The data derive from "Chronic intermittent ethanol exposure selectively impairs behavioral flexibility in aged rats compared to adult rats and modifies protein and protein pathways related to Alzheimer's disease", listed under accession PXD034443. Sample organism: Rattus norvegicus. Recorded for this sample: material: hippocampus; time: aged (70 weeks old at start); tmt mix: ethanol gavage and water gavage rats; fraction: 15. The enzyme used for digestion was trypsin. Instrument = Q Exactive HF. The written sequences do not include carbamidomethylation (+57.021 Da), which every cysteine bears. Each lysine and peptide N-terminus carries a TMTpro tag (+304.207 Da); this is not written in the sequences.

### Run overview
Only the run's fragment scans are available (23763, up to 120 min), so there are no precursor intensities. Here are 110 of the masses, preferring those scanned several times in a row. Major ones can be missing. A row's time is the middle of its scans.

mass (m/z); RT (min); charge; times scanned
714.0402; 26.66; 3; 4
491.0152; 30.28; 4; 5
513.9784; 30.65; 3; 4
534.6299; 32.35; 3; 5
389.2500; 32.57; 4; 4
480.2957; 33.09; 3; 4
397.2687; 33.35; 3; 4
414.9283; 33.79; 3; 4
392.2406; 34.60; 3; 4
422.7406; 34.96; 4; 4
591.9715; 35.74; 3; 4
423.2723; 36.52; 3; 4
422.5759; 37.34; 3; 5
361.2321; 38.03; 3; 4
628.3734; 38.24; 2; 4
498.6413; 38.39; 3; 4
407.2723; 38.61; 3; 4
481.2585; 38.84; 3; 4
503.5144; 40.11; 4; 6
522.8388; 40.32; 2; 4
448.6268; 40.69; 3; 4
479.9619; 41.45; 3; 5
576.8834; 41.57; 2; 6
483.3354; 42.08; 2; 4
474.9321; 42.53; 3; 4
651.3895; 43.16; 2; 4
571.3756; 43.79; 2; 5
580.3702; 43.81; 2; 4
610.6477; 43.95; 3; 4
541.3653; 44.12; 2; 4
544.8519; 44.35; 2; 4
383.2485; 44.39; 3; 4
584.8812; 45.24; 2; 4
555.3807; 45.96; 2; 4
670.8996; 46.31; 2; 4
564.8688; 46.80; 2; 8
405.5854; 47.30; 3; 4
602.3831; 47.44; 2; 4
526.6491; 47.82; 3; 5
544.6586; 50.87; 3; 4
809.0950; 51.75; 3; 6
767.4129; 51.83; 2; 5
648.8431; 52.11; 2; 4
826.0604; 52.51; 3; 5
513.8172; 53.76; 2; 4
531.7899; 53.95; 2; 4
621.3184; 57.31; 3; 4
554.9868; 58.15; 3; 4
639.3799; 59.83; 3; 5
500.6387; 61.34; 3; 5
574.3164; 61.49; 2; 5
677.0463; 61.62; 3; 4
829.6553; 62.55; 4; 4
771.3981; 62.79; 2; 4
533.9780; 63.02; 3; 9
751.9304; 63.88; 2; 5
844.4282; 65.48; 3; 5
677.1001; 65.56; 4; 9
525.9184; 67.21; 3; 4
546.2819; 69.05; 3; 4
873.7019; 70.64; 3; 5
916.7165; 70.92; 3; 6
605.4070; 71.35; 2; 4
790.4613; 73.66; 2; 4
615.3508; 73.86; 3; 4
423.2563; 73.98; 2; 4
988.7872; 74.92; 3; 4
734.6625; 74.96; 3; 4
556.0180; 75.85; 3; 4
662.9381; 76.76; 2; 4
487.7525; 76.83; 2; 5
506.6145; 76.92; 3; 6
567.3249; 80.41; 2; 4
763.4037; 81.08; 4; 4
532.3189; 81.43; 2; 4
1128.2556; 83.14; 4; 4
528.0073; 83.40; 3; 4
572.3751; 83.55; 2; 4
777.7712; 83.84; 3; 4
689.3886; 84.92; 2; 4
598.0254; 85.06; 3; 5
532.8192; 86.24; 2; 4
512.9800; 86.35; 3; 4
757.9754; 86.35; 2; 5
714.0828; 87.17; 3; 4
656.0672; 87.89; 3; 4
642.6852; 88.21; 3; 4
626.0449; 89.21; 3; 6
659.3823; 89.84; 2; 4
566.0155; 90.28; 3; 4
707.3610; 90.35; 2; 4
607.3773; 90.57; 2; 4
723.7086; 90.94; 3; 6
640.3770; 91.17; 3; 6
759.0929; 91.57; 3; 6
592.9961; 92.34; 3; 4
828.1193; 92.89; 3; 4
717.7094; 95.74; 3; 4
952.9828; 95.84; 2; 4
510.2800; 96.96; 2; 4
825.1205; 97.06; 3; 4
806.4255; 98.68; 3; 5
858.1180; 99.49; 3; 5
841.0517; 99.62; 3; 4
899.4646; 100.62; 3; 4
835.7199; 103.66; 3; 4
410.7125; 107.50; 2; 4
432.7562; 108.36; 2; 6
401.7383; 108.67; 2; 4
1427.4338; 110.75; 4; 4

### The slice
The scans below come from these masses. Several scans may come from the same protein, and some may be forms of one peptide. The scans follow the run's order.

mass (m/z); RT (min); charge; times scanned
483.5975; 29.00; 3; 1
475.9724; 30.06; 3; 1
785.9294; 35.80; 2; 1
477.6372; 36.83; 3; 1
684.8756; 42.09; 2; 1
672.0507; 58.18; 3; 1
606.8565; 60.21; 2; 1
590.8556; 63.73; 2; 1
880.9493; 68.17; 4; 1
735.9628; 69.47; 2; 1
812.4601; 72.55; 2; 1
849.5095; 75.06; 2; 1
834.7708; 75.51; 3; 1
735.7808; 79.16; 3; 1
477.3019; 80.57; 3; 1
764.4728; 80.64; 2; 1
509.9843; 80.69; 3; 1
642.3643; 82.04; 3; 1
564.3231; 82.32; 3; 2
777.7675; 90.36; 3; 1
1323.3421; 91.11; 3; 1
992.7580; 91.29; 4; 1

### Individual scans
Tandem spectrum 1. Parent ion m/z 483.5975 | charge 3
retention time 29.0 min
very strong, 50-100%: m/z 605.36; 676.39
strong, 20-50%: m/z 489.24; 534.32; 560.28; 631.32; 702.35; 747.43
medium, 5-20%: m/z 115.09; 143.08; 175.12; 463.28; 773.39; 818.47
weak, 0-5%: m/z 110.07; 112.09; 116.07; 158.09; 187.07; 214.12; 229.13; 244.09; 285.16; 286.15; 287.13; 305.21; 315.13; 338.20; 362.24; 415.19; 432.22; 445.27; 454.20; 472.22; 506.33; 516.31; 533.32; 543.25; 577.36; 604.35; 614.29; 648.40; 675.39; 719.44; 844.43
Annotation: 175.12 -> y1 +R | 432.22 -> y4 +EGA | 489.24 -> y5 +G | 560.28 -> y6 +A | 631.32 -> y7 +A | 702.35 -> y8 +A | 773.39 -> y9 +A | 844.43 -> y10 +A | 362.24 -> b1 +G | 463.28 -> b2 +T | 534.32 -> b3 +A | 605.36 -> b4 +A | 676.39 -> b5 +A | 747.43 -> b6 +A | 818.47 -> b7 +A | 158.09 -> y1-NH3 | 229.13 -> y2-NH3 | 286.15 -> y3-NH3 | 415.19 -> y4-NH3 | 472.22 -> y5-NH3 | 543.25 -> y6-NH3 | 614.29 -> y7-NH3 | 445.27 -> b2-H2O | 516.31 -> b3-H2O | 506.33 -> a3 | 577.36 -> a4 | 648.40 -> a5 | 719.44 -> a6 | 115.09 -> int. AA-CO | 143.08 -> int. AA | 187.07 -> int. GE | 214.12 -> int. AAA | 244.09 -> int. GEG | 285.16 -> int. AAAA | 315.13 -> int. AGEG | 112.09 -> imm(R-NH3) | 305.21 -> intact tag
Call: GTAAAAAAAGEGAR (confidence 99%)
Source protein: NIPA magnesium transporter 1 (Nipa1, A0ABK0LT49)

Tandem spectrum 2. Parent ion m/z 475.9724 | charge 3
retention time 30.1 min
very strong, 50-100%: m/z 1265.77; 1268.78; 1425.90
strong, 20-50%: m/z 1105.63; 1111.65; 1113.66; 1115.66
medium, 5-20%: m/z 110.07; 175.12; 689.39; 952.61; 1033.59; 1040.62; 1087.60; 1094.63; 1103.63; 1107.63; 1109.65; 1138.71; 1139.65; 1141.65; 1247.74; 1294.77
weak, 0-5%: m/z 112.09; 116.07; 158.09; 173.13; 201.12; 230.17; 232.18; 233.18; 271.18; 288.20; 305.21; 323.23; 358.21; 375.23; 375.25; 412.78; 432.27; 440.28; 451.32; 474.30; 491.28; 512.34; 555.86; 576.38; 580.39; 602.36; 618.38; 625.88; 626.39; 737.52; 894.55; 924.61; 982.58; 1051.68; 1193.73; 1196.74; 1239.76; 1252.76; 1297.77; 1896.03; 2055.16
Annotation: 175.12 -> y1 +R | 288.20 -> y2 +I | 375.23 -> y3 +S | 474.30 -> y4 +V | 602.36 -> y5 +Q | 689.39 -> y6 +S | 737.52 -> b1 +K | 412.78 -> b2++ +S | 952.61 -> b3 +Q | 1051.68 -> b4 +V | 1138.71 -> b5 +S | 158.09 -> y1-NH3 | 271.18 -> y2-NH3 | 358.21 -> y3-NH3 | 924.61 -> a3 | 1425.90 -> p | 112.09 -> imm(R-NH3) | 305.21 -> intact tag
Call: KSQVSIR (confidence 90%)
Source protein: High affinity copper uptake protein 1 (Slc31a1, Q9JK41)

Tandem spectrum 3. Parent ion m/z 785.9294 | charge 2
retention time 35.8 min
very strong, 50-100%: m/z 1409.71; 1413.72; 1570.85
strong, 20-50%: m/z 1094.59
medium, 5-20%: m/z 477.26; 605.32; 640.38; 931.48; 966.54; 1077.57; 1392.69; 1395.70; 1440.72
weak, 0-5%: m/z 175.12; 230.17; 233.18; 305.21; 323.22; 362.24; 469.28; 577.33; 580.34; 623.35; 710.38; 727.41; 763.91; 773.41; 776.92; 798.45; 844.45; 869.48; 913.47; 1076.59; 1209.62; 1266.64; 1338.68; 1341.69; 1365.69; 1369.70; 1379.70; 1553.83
Annotation: 175.12 -> y1 +R | 640.38 -> y6 | 727.41 -> y7 +S | 798.45 -> y8 +A | 869.48 -> y9 +A | 966.54 -> y10 +P | 1094.59 -> y11 +Q | 1209.62 -> y12 +D | 362.24 -> b1 +G | 477.26 -> b2 +D | 605.32 -> b3 +Q | 773.41 -> b5 +PA | 844.45 -> b6 +A | 931.48 -> b7 +S | 469.28 -> y4-NH3 | 623.35 -> y6-NH3 | 710.38 -> y7-NH3 | 1076.59 -> y11-H2O | 1077.57 -> y11-NH3 | 913.47 -> b7-H2O | 577.33 -> a3 | 776.92 -> p-H2O++ | 1570.85 -> p | 305.21 -> intact tag
Call: GDQPAASPGPTLR (confidence 99%)
Source protein: SH3 and multiple ankyrin repeat domains protein 3 (Shank3, Q9JLU4)

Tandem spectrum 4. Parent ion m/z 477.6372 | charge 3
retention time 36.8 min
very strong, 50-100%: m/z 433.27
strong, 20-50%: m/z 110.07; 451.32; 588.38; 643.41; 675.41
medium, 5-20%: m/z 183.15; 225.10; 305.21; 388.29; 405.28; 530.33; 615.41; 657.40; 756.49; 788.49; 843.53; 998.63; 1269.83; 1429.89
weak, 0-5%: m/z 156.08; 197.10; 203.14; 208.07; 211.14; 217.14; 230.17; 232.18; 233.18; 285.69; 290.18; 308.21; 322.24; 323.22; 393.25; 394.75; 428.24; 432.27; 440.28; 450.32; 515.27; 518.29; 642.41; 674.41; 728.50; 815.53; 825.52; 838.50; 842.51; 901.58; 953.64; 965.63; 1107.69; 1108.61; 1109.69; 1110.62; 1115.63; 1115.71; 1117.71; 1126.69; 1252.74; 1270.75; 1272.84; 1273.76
Annotation: 451.32 -> y1 +K | 588.38 -> y2 +H | 675.41 -> y3 +S | 788.49 -> y4 +L | 394.75 -> y4++ | 901.58 -> y5 +L | 998.63 -> y6 +P | 433.27 -> b1 +Q | 530.33 -> b2 +P | 643.41 -> b3 +L | 756.49 -> b4 +L | 843.53 -> b5 +S | 657.40 -> y3-H2O | 825.52 -> b5-H2O | 405.28 -> a1 | 615.41 -> a3 | 728.50 -> a4 | 815.53 -> a5 | 183.15 -> int. PL-CO | 197.10 -> int. SH-CO | 211.14 -> int. PL | 225.10 -> int. SH | 110.07 -> imm(H) | 305.21 -> intact tag
Call: QPLLSHK (confidence 99%)
Source protein: Solute carrier family 22 member 23 (Slc22a23, Q9QZG1)

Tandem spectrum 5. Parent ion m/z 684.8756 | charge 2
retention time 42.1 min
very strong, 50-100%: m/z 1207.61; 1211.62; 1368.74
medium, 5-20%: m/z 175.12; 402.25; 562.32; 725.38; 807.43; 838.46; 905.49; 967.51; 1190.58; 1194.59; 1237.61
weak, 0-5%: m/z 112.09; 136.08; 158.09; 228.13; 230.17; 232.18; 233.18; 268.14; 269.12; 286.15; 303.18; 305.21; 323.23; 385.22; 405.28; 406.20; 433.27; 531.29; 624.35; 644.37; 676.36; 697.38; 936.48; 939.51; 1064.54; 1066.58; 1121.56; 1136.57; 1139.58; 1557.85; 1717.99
Annotation: 175.12 -> y1 +R | 303.18 -> y2 +Q | 402.25 -> y3 +V | 531.29 -> y4 +E | 644.37 -> y5 +L | 807.43 -> y6 +Y | 936.48 -> y7 +E | 433.27 -> b1 +Q | 562.32 -> b2 +E | 725.38 -> b3 +Y | 838.46 -> b4 +L | 967.51 -> b5 +E | 1066.58 -> b6 +V | 158.09 -> y1-NH3 | 286.15 -> y2-NH3 | 385.22 -> y3-NH3 | 405.28 -> a1 | 697.38 -> a3 | 939.51 -> a5 | 676.36 -> p-NH3++ | 1368.74 -> p | 406.20 -> int. EYL | 112.09 -> imm(R-NH3) | 136.08 -> imm(Y) | 305.21 -> intact tag
Call: QEYLEVQR (confidence 99%)
Source protein: Hepatocyte growth factor-regulated tyrosine kinase substrate (Hgs, Q9JJ50)

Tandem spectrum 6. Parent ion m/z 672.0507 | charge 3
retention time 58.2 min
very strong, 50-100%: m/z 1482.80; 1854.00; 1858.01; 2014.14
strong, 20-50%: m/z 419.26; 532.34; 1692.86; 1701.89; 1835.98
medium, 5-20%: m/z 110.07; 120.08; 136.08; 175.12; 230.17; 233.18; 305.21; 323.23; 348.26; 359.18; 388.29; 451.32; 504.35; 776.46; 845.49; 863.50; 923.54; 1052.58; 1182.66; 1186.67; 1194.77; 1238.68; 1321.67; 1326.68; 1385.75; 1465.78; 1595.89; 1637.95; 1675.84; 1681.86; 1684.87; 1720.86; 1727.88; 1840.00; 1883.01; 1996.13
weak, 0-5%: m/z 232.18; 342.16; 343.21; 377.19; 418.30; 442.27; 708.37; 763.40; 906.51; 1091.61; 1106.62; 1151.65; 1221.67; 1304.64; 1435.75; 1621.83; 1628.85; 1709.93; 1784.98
Annotation: 175.12 -> y1 +R | 377.19 -> y2 +W[+15.9949] | 923.54 -> y4 +NK | 1052.58 -> y5 +E | 1151.65 -> y6 +V | 1238.68 -> y7 +S | 1385.75 -> y8 +F | 1482.80 -> y9 +P | 1595.89 -> y10 +L | 419.26 -> b1 +N | 532.34 -> b2 +L | 776.46 -> b4 +PF | 863.50 -> b5 +S | 1091.61 -> b7 +VE | 1637.95 -> b9 +NK | 359.18 -> y2-H2O | 906.51 -> y4-NH3 | 1465.78 -> y9-NH3 | 845.49 -> b5-H2O | 504.35 -> a2 | 2014.14 -> p | 120.08 -> imm(F) | 305.21 -> intact tag
Call: NLPFSVENKW[+15.9949]R (confidence 90%)
Source protein: Cytochrome c oxidase subunit 7C, mitochondrial (Cox7c, P80432)

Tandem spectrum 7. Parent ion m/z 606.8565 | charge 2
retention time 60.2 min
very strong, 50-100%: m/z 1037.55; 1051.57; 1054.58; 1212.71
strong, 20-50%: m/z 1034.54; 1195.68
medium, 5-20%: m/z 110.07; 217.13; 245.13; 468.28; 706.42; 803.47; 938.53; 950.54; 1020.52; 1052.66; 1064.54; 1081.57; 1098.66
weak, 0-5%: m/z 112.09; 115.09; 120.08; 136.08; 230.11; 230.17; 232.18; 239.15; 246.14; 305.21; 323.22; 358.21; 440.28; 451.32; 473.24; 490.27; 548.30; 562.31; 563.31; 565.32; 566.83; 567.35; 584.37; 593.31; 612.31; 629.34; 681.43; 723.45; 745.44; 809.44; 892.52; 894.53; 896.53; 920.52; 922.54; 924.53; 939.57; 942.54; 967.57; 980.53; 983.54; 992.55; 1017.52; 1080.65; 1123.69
Annotation: 246.14 -> y2 +LN | 490.27 -> y4 +PF | 745.44 -> y6 +VR | 468.28 -> b1 +Y | 567.35 -> b2 +V | 723.45 -> b3 +R | 967.57 -> b5 +PF | 1080.65 -> b6 +L | 473.24 -> y4-NH3 | 629.34 -> y5-NH3 | 706.42 -> b3-NH3 | 803.47 -> b4-NH3 | 950.54 -> b5-NH3 | 440.28 -> a1 | 939.57 -> a5 | 1052.66 -> a6 | 1212.71 -> p | 112.09 -> imm(R-NH3) | 120.08 -> imm(F) | 136.08 -> imm(Y) | 305.21 -> intact tag
Call: YVRPFLN (confidence 40%)
Source protein: 26S proteasome non-ATPase regulatory subunit 11 (Psmd11, F1LMZ8), if the peptide is right

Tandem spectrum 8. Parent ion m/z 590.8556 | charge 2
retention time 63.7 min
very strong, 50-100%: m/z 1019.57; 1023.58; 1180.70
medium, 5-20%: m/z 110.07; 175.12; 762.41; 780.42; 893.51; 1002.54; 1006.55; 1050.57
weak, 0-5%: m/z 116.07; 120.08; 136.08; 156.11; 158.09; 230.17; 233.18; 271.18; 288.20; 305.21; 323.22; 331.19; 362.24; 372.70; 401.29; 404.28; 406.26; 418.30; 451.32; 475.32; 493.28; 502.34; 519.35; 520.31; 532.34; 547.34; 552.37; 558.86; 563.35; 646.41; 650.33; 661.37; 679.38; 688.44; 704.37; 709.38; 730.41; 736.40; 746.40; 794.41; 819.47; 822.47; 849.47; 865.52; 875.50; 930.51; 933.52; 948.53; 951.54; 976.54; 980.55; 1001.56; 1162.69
Annotation: 175.12 -> y1 +R | 288.20 -> y2 +L | 401.29 -> y3 +L | 502.34 -> y4 +T | 688.44 -> y6 +VS | 819.47 -> y7 +M | 362.24 -> b1 +G | 493.28 -> b2 +M | 679.38 -> b4 +VS | 780.42 -> b5 +T | 893.51 -> b6 +L | 158.09 -> y1-NH3 | 271.18 -> y2-NH3 | 661.37 -> b4-H2O | 762.41 -> b5-H2O | 875.50 -> b6-H2O | 865.52 -> a6 | 1180.70 -> p | 305.21 -> intact tag
Call: GMVSTLLR (confidence 99%)
Source protein: Mitochondrial basic amino acids transporter (Slc25a29, Q5HZE0)

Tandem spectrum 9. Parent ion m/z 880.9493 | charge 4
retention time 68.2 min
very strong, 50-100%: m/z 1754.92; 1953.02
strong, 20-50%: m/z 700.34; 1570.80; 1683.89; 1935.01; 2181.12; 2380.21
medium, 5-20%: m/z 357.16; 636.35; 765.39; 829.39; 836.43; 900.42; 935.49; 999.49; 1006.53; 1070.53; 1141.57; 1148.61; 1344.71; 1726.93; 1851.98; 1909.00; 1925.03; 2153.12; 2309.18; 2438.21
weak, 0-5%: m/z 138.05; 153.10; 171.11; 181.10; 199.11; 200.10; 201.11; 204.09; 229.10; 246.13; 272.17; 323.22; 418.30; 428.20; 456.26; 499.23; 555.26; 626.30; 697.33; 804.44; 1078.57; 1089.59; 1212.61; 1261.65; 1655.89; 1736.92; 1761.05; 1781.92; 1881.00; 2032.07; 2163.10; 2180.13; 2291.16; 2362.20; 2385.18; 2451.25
Annotation: 272.17 -> y2 +PR | 456.26 -> y4 +PS | 700.34 -> y6 +PM[+15.9949] | 829.39 -> y7 +E | 900.42 -> y8 +A | 999.49 -> y9 +V | 1070.53 -> y10 +A | 1141.57 -> y11 +A | 1212.61 -> y12 +A | 418.30 -> b1 +L | 804.44 -> b5 | 1089.59 -> b7 +ER | 1344.71 -> b10 +PGT | 1570.80 -> b12 +PE | 1683.89 -> b13 +L | 1754.92 -> b14 +A | 1851.98 -> b15 +P | 1953.02 -> b16 +T | 2181.12 -> b18 +PM | 2309.18 -> b19 +Q | 2380.21 -> b20 +A | 2451.25 -> b21 +A | 1261.65 -> b22++ +A | 636.35 -> y6-CH4SO | 765.39 -> y7-CH4SO | 836.43 -> y8-CH4SO | 935.49 -> y9-CH4SO | 1006.53 -> y10-CH4SO | 1148.61 -> y12-CH4SO | 1736.92 -> b14-H2O | 1935.01 -> b16-H2O | 2032.07 -> b17-H2O | 2163.10 -> b18-H2O | 2291.16 -> b19-H2O | 2362.20 -> b20-H2O | 1655.89 -> a13 | 1726.93 -> a14 | 1925.03 -> a16 | 2153.12 -> a18 | 171.11 -> int. AV | 181.10 -> int. TP-H2O | 199.11 -> int. TP | 200.10 -> int. QA | 201.11 -> int. PM-CO | 229.10 -> int. PM | 357.16 -> int. PMQ | 428.20 -> int. PMQA | 499.23 -> int. PMQAA | 555.26 -> int. PTPMQ | 626.30 -> int. PTPMQA
Call: LGAEEERPGTPELAPTPMQAAAVAEPM[+15.9949]PSPR (confidence 99%)
Source protein: SH3 and multiple ankyrin repeat domains protein 3 (Shank3, Q9JLU4)

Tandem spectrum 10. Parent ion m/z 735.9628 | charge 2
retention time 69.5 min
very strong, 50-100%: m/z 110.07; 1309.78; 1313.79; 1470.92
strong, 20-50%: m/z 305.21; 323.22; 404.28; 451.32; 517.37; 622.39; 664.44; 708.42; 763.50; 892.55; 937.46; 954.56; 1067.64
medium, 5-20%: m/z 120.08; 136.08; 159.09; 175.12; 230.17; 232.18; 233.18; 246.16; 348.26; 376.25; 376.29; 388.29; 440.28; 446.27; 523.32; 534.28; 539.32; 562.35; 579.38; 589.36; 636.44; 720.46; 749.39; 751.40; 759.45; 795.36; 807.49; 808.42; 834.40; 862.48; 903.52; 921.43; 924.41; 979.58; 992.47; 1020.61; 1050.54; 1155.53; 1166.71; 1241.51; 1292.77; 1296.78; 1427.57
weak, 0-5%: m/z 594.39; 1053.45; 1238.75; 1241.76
Annotation: 451.32 -> y1 +K | 579.38 -> y2 +Q | 708.42 -> y3 +E | 807.49 -> y4 +V | 954.56 -> y5 +F | 1067.64 -> y6 +L | 404.28 -> b1 +V | 517.37 -> b2 +L | 664.44 -> b3 +F | 763.50 -> b4 +V | 892.55 -> b5 +E | 1020.61 -> b6 +Q | 562.35 -> y2-NH3 | 376.29 -> a1 | 636.44 -> a3 | 1470.92 -> p | 120.08 -> imm(F) | 305.21 -> intact tag
Call: VLFVEQK (confidence 99%)
Source protein: Large ribosomal subunit protein bL33m (Mrpl33, A6HA41)

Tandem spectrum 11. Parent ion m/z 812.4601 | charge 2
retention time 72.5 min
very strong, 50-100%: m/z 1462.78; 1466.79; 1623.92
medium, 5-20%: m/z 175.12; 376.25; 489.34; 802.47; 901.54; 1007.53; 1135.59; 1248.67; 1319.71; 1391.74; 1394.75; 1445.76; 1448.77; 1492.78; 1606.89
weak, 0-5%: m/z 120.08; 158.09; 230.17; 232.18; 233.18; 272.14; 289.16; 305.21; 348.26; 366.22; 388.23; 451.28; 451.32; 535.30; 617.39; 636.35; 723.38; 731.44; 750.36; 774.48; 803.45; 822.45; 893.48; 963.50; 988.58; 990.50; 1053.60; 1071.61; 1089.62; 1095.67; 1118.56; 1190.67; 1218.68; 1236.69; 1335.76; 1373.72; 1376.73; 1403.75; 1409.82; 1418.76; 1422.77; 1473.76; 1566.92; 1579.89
Annotation: 175.12 -> y1 +R | 289.16 -> y2 +N | 388.23 -> y3 +V | 535.30 -> y4 +F | 636.35 -> y5 +T | 723.38 -> y6 +S | 822.45 -> y7 +V | 893.48 -> y8 +A | 1007.53 -> y9 +N | 1135.59 -> y10 +Q | 1248.67 -> y11 +L | 376.25 -> b1 +A | 489.34 -> b2 +L | 617.39 -> b3 +Q | 731.44 -> b4 +N | 802.47 -> b5 +A | 901.54 -> b6 +V | 988.58 -> b7 +S | 1089.62 -> b8 +T | 1236.69 -> b9 +F | 1335.76 -> b10 +V | 158.09 -> y1-NH3 | 272.14 -> y2-NH3 | 990.50 -> y9-NH3 | 1118.56 -> y10-NH3 | 1071.61 -> b8-H2O | 1218.68 -> b9-H2O | 348.26 -> a1 | 774.48 -> a5 | 803.45 -> p-H2O++ | 1623.92 -> p | 120.08 -> imm(F) | 305.21 -> intact tag
Call: ALQNAVSTFVNR (confidence 99%)
Source protein: Hepatocyte growth factor-regulated tyrosine kinase substrate (Hgs, Q9JJ50)

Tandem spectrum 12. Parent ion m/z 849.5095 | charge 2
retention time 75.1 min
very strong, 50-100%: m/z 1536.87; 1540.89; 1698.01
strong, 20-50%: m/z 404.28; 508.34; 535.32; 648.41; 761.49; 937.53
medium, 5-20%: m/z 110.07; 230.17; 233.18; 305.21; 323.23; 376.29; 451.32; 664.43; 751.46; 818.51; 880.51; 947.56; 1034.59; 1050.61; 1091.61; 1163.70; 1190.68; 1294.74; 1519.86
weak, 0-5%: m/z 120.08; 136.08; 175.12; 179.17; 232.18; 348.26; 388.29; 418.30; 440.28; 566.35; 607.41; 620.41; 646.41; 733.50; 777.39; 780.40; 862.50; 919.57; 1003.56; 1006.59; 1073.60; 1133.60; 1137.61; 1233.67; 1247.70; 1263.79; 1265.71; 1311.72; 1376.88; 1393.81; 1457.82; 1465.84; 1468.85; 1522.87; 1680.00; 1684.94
Annotation: 451.32 -> y1 +K | 508.34 -> y2 +G | 607.41 -> y3 +V | 664.43 -> y4 +G | 751.46 -> y5 +S | 880.51 -> y6 +E | 937.53 -> y7 +G | 1050.61 -> y8 +L | 1163.70 -> y9 +L | 1294.74 -> y10 +M | 404.28 -> b1 +V | 535.32 -> b2 +M | 648.41 -> b3 +L | 761.49 -> b4 +L | 818.51 -> b5 +G | 947.56 -> b6 +E | 1034.59 -> b7 +S | 1091.61 -> b8 +G | 1190.68 -> b9 +V | 1247.70 -> b10 +G | 862.50 -> y6-H2O | 1073.60 -> b8-H2O | 376.29 -> a1 | 620.41 -> a3 | 733.50 -> a4 | 1698.01 -> p | 305.21 -> intact tag
Call: VMLLGESGVGK (confidence 99%)
Source protein: GTP-binding protein REM 2 (Rem2, Q9WTY2)

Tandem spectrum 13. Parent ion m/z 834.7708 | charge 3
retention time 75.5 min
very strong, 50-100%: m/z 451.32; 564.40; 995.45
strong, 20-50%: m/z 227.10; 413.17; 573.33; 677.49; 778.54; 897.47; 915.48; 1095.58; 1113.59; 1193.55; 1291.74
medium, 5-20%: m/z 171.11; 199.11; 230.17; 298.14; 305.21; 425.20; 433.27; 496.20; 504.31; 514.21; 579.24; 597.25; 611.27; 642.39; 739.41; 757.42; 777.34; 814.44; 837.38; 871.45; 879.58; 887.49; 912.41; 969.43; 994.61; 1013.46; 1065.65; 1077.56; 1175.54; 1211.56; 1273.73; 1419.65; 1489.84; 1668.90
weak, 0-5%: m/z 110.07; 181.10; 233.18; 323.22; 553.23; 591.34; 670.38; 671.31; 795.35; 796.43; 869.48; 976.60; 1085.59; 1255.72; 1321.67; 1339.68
Annotation: 451.32 -> y1 +K | 564.40 -> y2 +L | 677.49 -> y3 +L | 778.54 -> y4 +T | 879.58 -> y5 +T | 994.61 -> y6 +D | 1065.65 -> y7 +A | 1291.74 -> y9 +PE | 1489.84 -> y11 +PT | 433.27 -> b1 +Q | 504.31 -> b2 +A | 671.31 -> b3 +S[+79.9663] | 912.41 -> b6 +PSG | 1013.46 -> b7 +T | 1211.56 -> b9 +PT | 976.60 -> y6-H2O | 1273.73 -> y9-H2O | 573.33 -> b3-H3PO4 | 670.38 -> b4-H3PO4 | 757.42 -> b5-H3PO4 | 837.38 -> b5-H2O | 814.44 -> b6-H3PO4 | 915.48 -> b7-H3PO4 | 995.45 -> b7-H2O | 1113.59 -> b9-H3PO4 | 1193.55 -> b9-H2O | 1339.68 -> b11-H3PO4 | 1419.65 -> b11-H2O | 171.11 -> int. TP-CO | 181.10 -> int. TP-H2O | 199.11 -> int. TP | 227.10 -> int. PE | 298.14 -> int. PEA | 413.17 -> int. PEAD | 425.20 -> int. PTPE | 514.21 -> int. PEADT | 611.27 -> int. PTPEAD | 305.21 -> intact tag
Call: QAS[+79.9663]PSGTPTPEADTTLLK (confidence 99%)
Source protein: GTP-binding protein REM 2 (Rem2, Q9WTY2)

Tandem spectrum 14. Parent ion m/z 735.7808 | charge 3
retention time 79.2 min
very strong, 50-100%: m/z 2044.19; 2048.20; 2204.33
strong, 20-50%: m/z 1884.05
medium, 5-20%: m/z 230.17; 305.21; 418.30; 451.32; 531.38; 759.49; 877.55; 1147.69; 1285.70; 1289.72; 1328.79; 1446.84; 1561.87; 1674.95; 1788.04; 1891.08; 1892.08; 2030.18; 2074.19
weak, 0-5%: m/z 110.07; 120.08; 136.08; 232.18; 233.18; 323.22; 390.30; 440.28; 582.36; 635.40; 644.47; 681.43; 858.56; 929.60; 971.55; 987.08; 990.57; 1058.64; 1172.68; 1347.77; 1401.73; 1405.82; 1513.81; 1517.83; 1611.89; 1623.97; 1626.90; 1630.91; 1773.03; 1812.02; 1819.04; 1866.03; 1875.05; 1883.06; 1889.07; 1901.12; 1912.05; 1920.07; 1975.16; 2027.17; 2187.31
Annotation: 451.32 -> y1 +K | 582.36 -> y2 +M | 681.43 -> y3 +V | 877.55 -> y5 +PV | 1147.69 -> y7 +NR | 1347.77 -> y9 +AE | 1446.84 -> y10 +V | 1561.87 -> y11 +D | 1674.95 -> y12 +L | 1788.04 -> y13 +L | 418.30 -> b1 +L | 531.38 -> b2 +L | 644.47 -> b3 +L | 759.49 -> b4 +D | 858.56 -> b5 +V | 929.60 -> b6 +A | 1058.64 -> b7 +E | 1172.68 -> b8 +N | 1328.79 -> b9 +R | 1623.97 -> b12 +PVV | 390.30 -> a1 | 305.21 -> intact tag
Call: LLLDVAENRPVVMK (confidence 99%)
Source protein: Protein tyrosine phosphatase domain-containing protein 1 (Ptpdc1, A6J6Y8)

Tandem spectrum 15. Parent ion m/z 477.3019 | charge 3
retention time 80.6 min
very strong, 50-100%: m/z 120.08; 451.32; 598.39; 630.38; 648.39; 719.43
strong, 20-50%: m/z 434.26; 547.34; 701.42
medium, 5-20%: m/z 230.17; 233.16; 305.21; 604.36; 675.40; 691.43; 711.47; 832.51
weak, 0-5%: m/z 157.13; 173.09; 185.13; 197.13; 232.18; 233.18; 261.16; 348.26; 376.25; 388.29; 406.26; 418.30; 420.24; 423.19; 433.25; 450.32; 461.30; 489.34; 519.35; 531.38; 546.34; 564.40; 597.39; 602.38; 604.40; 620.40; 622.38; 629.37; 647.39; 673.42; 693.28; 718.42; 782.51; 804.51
Annotation: 451.32 -> y1 +K | 598.39 -> y2 +F | 711.47 -> y3 +L | 782.51 -> y4 +A | 434.26 -> b1 +E | 547.34 -> b2 +L | 648.39 -> b3 +T | 719.43 -> b4 +A | 832.51 -> b5 +L | 630.38 -> b3-H2O | 701.42 -> b4-H2O | 406.26 -> a1 | 519.35 -> a2 | 620.40 -> a3 | 691.43 -> a4 | 804.51 -> a5 | 157.13 -> int. AL-CO | 173.09 -> int. TA | 185.13 -> int. AL | 233.16 -> int. LF-CO | 261.16 -> int. LF | 120.08 -> imm(F) | 305.21 -> intact tag
Call: ELTALFK (confidence 99%)
Source protein: ArfGAP with SH3 domain, ankyrin repeat and PH domain 2 (Asap2, A0A8I6GLF1)

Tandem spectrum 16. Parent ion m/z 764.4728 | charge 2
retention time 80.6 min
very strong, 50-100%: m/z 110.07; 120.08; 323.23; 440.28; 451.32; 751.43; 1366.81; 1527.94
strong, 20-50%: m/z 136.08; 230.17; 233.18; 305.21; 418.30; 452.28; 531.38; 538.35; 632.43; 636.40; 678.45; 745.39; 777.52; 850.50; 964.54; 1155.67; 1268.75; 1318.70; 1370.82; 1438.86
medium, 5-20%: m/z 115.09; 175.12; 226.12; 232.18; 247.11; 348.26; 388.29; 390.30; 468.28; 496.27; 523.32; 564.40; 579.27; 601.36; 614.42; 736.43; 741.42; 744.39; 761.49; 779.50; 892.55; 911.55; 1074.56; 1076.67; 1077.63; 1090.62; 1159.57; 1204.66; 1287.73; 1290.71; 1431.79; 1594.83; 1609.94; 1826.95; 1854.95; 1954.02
Annotation: 451.32 -> y1 +K | 564.40 -> y2 +I | 678.45 -> y3 +N | 777.52 -> y4 +V | 892.55 -> y5 +D | 1076.67 -> y7 +AL | 452.28 -> b1 +F | 523.32 -> b2 +A | 636.40 -> b3 +L | 751.43 -> b4 +D | 850.50 -> b5 +V | 964.54 -> b6 +N | 1077.63 -> b7 +I | 1527.94 -> p | 120.08 -> imm(F) | 305.21 -> intact tag
Call: FALDVNIK (confidence 99%)
Source protein: Vacuolar protein sorting 13 homolog A (Vps13a, A0A8I6A4A2)

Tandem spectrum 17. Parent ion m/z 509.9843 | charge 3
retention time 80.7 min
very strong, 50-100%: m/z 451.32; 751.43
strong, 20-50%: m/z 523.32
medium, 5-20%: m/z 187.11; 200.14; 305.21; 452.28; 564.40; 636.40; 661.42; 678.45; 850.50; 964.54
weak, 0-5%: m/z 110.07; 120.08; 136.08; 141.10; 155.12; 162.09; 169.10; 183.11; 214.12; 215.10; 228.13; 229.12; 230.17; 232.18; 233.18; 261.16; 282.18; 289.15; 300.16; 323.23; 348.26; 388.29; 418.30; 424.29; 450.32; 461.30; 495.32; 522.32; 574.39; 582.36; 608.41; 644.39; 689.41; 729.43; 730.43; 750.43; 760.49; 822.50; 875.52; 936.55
The same neutral mass as scan 16, in a different charge state and at about the same time. The peaks in common include scan 16's b2, b3, b4, b5, b6, y1, y2 and y3.
Annotation: 451.32 -> y1 +K | 564.40 -> y2 +I | 678.45 -> y3 +N | 452.28 -> b1 +F | 523.32 -> b2 +A | 636.40 -> b3 +L | 751.43 -> b4 +D | 850.50 -> b5 +V | 964.54 -> b6 +N | 661.42 -> y3-NH3 | 760.49 -> y4-NH3 | 875.52 -> y5-NH3 | 424.29 -> a1 | 495.32 -> a2 | 608.41 -> a3 | 822.50 -> a5 | 936.55 -> a6 | 187.11 -> int. DV-CO | 200.14 -> int. NI-CO | 214.12 -> int. VN | 215.10 -> int. DV | 228.13 -> int. NI | 229.12 -> int. LD | 300.16 -> int. ALD | 120.08 -> imm(F) | 305.21 -> intact tag
Call: FALDVNIK (confidence 99%)
Source protein: Vacuolar protein sorting 13 homolog A (Vps13a, A0A8I6A4A2)

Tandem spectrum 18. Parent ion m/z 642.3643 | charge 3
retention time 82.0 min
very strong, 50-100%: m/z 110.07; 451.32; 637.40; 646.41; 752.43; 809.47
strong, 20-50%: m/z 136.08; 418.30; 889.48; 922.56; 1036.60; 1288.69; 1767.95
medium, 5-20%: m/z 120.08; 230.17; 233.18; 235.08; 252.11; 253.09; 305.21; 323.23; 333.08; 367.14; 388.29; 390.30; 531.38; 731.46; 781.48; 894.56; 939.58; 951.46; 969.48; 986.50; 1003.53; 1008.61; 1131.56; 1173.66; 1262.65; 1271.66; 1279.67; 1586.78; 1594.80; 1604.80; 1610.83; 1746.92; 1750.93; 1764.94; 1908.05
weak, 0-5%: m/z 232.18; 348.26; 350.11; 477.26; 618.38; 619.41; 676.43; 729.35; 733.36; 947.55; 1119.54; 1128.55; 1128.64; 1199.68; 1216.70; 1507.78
Annotation: 451.32 -> y1 +K | 637.40 -> y2 +W | 752.43 -> y3 +D | 889.48 -> y4 +H | 1003.53 -> y5 +N | 1279.67 -> y7 +YL | 1507.78 -> y9 +LD | 418.30 -> b1 +L | 531.38 -> b2 +L | 646.41 -> b3 +D | 809.47 -> b4 +Y | 922.56 -> b5 +L | 1036.60 -> b6 +N | 1173.66 -> b7 +H | 1288.69 -> b8 +D | 986.50 -> y5-NH3 | 1262.65 -> y7-NH3 | 1271.66 -> b8-NH3 | 390.30 -> a1 | 781.48 -> a4 | 894.56 -> a5 | 1008.61 -> a6 | 252.11 -> int. NH | 253.09 -> int. HD | 367.14 -> int. NHD | 110.07 -> imm(H) | 136.08 -> imm(Y) | 305.21 -> intact tag
Call: LLDYLNHDWK (confidence 99%)
Source protein: Vacuolar protein sorting 13 homolog A (Vps13a, A0A8I6A4A2)

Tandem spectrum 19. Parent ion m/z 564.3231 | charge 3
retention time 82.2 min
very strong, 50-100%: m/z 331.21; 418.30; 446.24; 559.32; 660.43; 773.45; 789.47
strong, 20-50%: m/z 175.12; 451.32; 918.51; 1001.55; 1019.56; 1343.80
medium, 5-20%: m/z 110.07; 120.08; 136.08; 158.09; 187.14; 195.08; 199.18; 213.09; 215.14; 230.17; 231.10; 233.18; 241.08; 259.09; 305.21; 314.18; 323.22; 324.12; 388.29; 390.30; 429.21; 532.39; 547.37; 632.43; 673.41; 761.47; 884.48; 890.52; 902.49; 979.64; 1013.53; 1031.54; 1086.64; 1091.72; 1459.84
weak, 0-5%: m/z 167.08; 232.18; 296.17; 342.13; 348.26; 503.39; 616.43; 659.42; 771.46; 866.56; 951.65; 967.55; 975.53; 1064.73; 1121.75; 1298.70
Annotation: 175.12 -> y1 +R | 331.21 -> y3 +GV | 446.24 -> y4 +D | 559.32 -> y5 +I | 773.45 -> y7 +TL | 902.49 -> y8 +E | 1031.54 -> y9 +E | 418.30 -> b1 +L | 660.43 -> b3 +LE | 789.47 -> b4 +E | 918.51 -> b5 +E | 1019.56 -> b6 +T | 158.09 -> y1-NH3 | 314.18 -> y3-NH3 | 429.21 -> y4-NH3 | 884.48 -> y8-H2O | 1013.53 -> y9-H2O | 771.46 -> b4-H2O | 1001.55 -> b6-H2O | 390.30 -> a1 | 503.39 -> a2 | 632.43 -> a3 | 761.47 -> a4 | 890.52 -> a5 | 187.14 -> int. TL-CO | 213.09 -> int. ET-H2O | 215.14 -> int. TL | 231.10 -> int. ET | 241.08 -> int. EE-H2O | 259.09 -> int. EE | 305.21 -> intact tag
Call: LLEEETLIDGVR (confidence 99%)
Source protein: Cytochrome P450, family 46, subfamily a, polypeptide 1 (Cyp46a1, A0ABK0LFA2)

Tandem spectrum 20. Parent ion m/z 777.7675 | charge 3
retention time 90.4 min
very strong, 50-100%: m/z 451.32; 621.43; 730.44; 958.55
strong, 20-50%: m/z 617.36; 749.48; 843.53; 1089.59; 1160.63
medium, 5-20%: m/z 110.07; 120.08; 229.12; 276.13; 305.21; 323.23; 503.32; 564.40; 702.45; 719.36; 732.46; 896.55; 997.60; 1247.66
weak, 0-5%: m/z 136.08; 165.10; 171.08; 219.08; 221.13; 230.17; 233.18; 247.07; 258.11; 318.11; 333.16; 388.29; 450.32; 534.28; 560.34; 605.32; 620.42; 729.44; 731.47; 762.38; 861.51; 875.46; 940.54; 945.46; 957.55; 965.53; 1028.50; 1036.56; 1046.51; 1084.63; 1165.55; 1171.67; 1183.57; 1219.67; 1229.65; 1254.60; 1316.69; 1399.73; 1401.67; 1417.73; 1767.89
Annotation: 451.32 -> y1 +K | 564.40 -> y2 +I | 621.43 -> y3 +G | 749.48 -> y4 +Q | 896.55 -> y5 +F | 997.60 -> y6 +T | 1084.63 -> y7 +S | 1171.67 -> y8 +S | 965.53 -> y16++ | 503.32 -> b2 +PT | 560.34 -> b3 +G | 617.36 -> b4 +G | 730.44 -> b5 +I | 843.53 -> b6 +I | 958.55 -> b7 +D | 1089.59 -> b8 +M | 1160.63 -> b9 +A | 1247.66 -> b10 +S | 1767.89 -> b15 | 731.47 -> y4-H2O | 732.46 -> y4-NH3 | 940.54 -> b7-H2O | 1229.65 -> b10-H2O | 1316.69 -> b11-H2O | 1417.73 -> b12-H2O | 702.45 -> a5 | 1219.67 -> a10 | 219.08 -> int. DM-CO | 229.12 -> int. ID | 247.07 -> int. DM | 276.13 -> int. FQ | 318.11 -> int. DMA | 333.16 -> int. FQG | 120.08 -> imm(F) | 305.21 -> intact tag
Call: PTGGIIDMASSTFQGIK (confidence 99%)
Source protein: Vacuolar protein sorting 13 homolog A (Vps13a, A0A8I6A4A2)

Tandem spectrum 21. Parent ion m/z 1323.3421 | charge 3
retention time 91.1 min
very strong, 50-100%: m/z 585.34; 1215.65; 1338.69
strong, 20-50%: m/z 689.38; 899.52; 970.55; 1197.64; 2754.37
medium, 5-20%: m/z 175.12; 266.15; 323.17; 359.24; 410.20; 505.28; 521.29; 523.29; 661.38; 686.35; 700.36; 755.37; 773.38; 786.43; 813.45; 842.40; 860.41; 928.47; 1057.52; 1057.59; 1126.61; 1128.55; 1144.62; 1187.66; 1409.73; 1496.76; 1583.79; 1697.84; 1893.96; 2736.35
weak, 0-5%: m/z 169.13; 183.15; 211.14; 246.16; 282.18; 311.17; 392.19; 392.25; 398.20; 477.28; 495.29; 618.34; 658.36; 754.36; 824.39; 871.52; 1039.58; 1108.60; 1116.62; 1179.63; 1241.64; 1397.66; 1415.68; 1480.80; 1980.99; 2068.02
Annotation: 175.12 -> y1 +R | 246.16 -> y2 +A | 359.24 -> y3 +L | 585.34 -> y5 +PE | 700.36 -> y6 +D | 813.45 -> y7 +I | 928.47 -> y8 +D | 1057.52 -> y9 +E | 1128.55 -> y10 +A | 1241.64 -> y11 +L | 1338.69 -> y12 +P | 1409.73 -> y13 +A | 1496.76 -> y14 +S | 1583.79 -> y15 +S | 1697.84 -> y16 +N | 1893.96 -> y18 +PV | 1980.99 -> y19 +S | 2068.02 -> y20 +S | 392.25 -> b1 +S | 521.29 -> b2 +E | 618.34 -> b3 +P | 689.38 -> b4 +A | 786.43 -> b5 +P | 899.52 -> b6 +L | 970.55 -> b7 +A | 1057.59 -> b8 +S | 1144.62 -> b9 +S | 1215.65 -> b10 +A | 1480.80 -> b13 +PPA | 2736.35 -> y27-NH3 | 1039.58 -> b8-H2O | 1126.61 -> b9-H2O | 1197.64 -> b10-H2O | 661.38 -> a4 | 871.52 -> a6 | 1116.62 -> a9 | 1187.66 -> a10 | 183.15 -> int. PL-CO | 211.14 -> int. PL | 266.15 -> int. PAP | 282.18 -> int. APL | 311.17 -> int. PVN | 323.17 -> int. PPAG | 398.20 -> int. SPVN | 410.20 -> int. PPAGS | 523.29 -> int. PPAGSL
Call: SEPAPLASSAPPAGSLYSSPVNSSAPLAEDIDPELAR (confidence 99%)
Source protein: Hepatocyte growth factor-regulated tyrosine kinase substrate (Hgs, Q9JJ50)

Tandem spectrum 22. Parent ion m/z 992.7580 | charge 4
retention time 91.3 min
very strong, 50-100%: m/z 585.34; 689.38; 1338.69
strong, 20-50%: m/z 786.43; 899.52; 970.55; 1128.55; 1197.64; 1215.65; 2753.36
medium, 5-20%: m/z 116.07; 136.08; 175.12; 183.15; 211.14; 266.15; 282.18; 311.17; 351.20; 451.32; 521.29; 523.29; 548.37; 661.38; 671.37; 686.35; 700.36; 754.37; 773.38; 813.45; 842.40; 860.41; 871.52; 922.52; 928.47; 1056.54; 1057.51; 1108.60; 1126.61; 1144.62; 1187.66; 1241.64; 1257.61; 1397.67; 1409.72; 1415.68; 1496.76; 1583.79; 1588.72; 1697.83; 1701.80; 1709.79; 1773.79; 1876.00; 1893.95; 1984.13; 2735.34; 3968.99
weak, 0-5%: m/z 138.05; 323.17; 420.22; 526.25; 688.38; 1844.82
Same neutral mass as scan 21, at another charge and at about the same time. The peaks in common include scan 21's y10, y11, y12, y13, y14, y15, y16 and y18.
Annotation: 175.12 -> y1 +R | 585.34 -> y5 | 700.36 -> y6 +D | 813.45 -> y7 +I | 928.47 -> y8 +D | 1057.51 -> y9 +E | 1128.55 -> y10 +A | 1241.64 -> y11 +L | 1338.69 -> y12 +P | 1409.72 -> y13 +A | 1496.76 -> y14 +S | 1583.79 -> y15 +S | 1697.83 -> y16 +N | 1893.95 -> y18 +PV | 2753.36 -> y27 | 521.29 -> b2 +SE | 689.38 -> b4 +PA | 786.43 -> b5 +P | 899.52 -> b6 +L | 970.55 -> b7 +A | 1144.62 -> b9 +SS | 1215.65 -> b10 +A | 2735.34 -> y27-H2O | 671.37 -> b4-H2O | 1126.61 -> b9-H2O | 1197.64 -> b10-H2O | 661.38 -> a4 | 871.52 -> a6 | 1187.66 -> a10 | 183.15 -> int. PL-CO | 211.14 -> int. PL | 266.15 -> int. PAP | 282.18 -> int. APL | 311.17 -> int. PVN | 323.17 -> int. PPAG | 523.29 -> int. PPAGSL | 526.25 -> int. PLAED | 136.08 -> imm(Y)
Call: SEPAPLASSAPPAGSLYSSPVNSSAPLAEDIDPELAR (confidence 99%)
Source protein: Hepatocyte growth factor-regulated tyrosine kinase substrate (Hgs, Q9JJ50)

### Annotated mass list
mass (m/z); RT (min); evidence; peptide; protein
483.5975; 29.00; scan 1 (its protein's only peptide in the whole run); GTAAAAAAAGEGAR; Nipa1 (rests on one peptide)
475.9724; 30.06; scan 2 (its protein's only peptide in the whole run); KSQVSIR; Slc31a1 (rests on one peptide)
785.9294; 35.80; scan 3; GDQPAASPGPTLR; Shank3
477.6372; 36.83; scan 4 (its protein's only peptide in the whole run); QPLLSHK; Slc22a23 (rests on one peptide)
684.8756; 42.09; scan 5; QEYLEVQR; Hgs
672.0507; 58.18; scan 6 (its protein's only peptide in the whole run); NLPFSVENKW[+15.9949]R; Cox7c (rests on one peptide)
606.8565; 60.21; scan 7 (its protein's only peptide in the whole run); YVRPFLN (only a guess); Psmd11, if the peptide is right (rests on one peptide)
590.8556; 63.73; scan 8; GMVSTLLR; Slc25a29
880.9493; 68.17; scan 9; LGAEEERPGTPELAPTPMQAAAVAEPM[+15.9949]PSPR; Shank3
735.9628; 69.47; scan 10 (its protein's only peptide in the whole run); VLFVEQK; Mrpl33 (rests on one peptide)
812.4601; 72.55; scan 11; ALQNAVSTFVNR; Hgs
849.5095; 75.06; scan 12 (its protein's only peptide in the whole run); VMLLGESGVGK; Rem2 (rests on one peptide)
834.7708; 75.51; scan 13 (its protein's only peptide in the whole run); QAS[+79.9663]PSGTPTPEADTTLLK; Rem2 (rests on one peptide)
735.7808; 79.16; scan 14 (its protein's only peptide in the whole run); LLLDVAENRPVVMK; Ptpdc1 (rests on one peptide)
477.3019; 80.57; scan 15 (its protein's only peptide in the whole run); ELTALFK; Asap2 (rests on one peptide)
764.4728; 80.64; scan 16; FALDVNIK; Vps13a
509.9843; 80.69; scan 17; FALDVNIK; Vps13a
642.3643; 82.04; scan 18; LLDYLNHDWK; Vps13a
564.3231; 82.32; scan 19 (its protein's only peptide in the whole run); LLEEETLIDGVR; Cyp46a1 (rests on one peptide)
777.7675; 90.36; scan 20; PTGGIIDMASSTFQGIK; Vps13a
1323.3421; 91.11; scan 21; SEPAPLASSAPPAGSLYSSPVNSSAPLAEDIDPELAR; Hgs
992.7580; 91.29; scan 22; SEPAPLASSAPPAGSLYSSPVNSSAPLAEDIDPELAR; Hgs

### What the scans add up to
- Scans 3 and 9: 2 peptides of SH3 and multiple ankyrin repeat domains protein 3 (Shank3, Q9JLU4). These scans cover residues 381-393 and 1226-1256 of its 1740 residues.
- Scans 5, 11, 21 and 22: 3 peptides of Hepatocyte growth factor-regulated tyrosine kinase substrate (Hgs, Q9JJ50). These scans cover residues 292-328, 410-421 and 521-528 of its 776 residues.
- Scans 12 and 13: 2 peptides of GTP-binding protein REM 2 (Rem2, Q9WTY2). These scans cover residues 25-42 and 118-128 of its 341 residues.
- Scans 16, 17, 18 and 20: 3 peptides of Vacuolar protein sorting 13 homolog A (Vps13a, A0A8I6A4A2). These scans cover residues 1203-1210, 2150-2159 and 3002-3018 of its 3167 residues.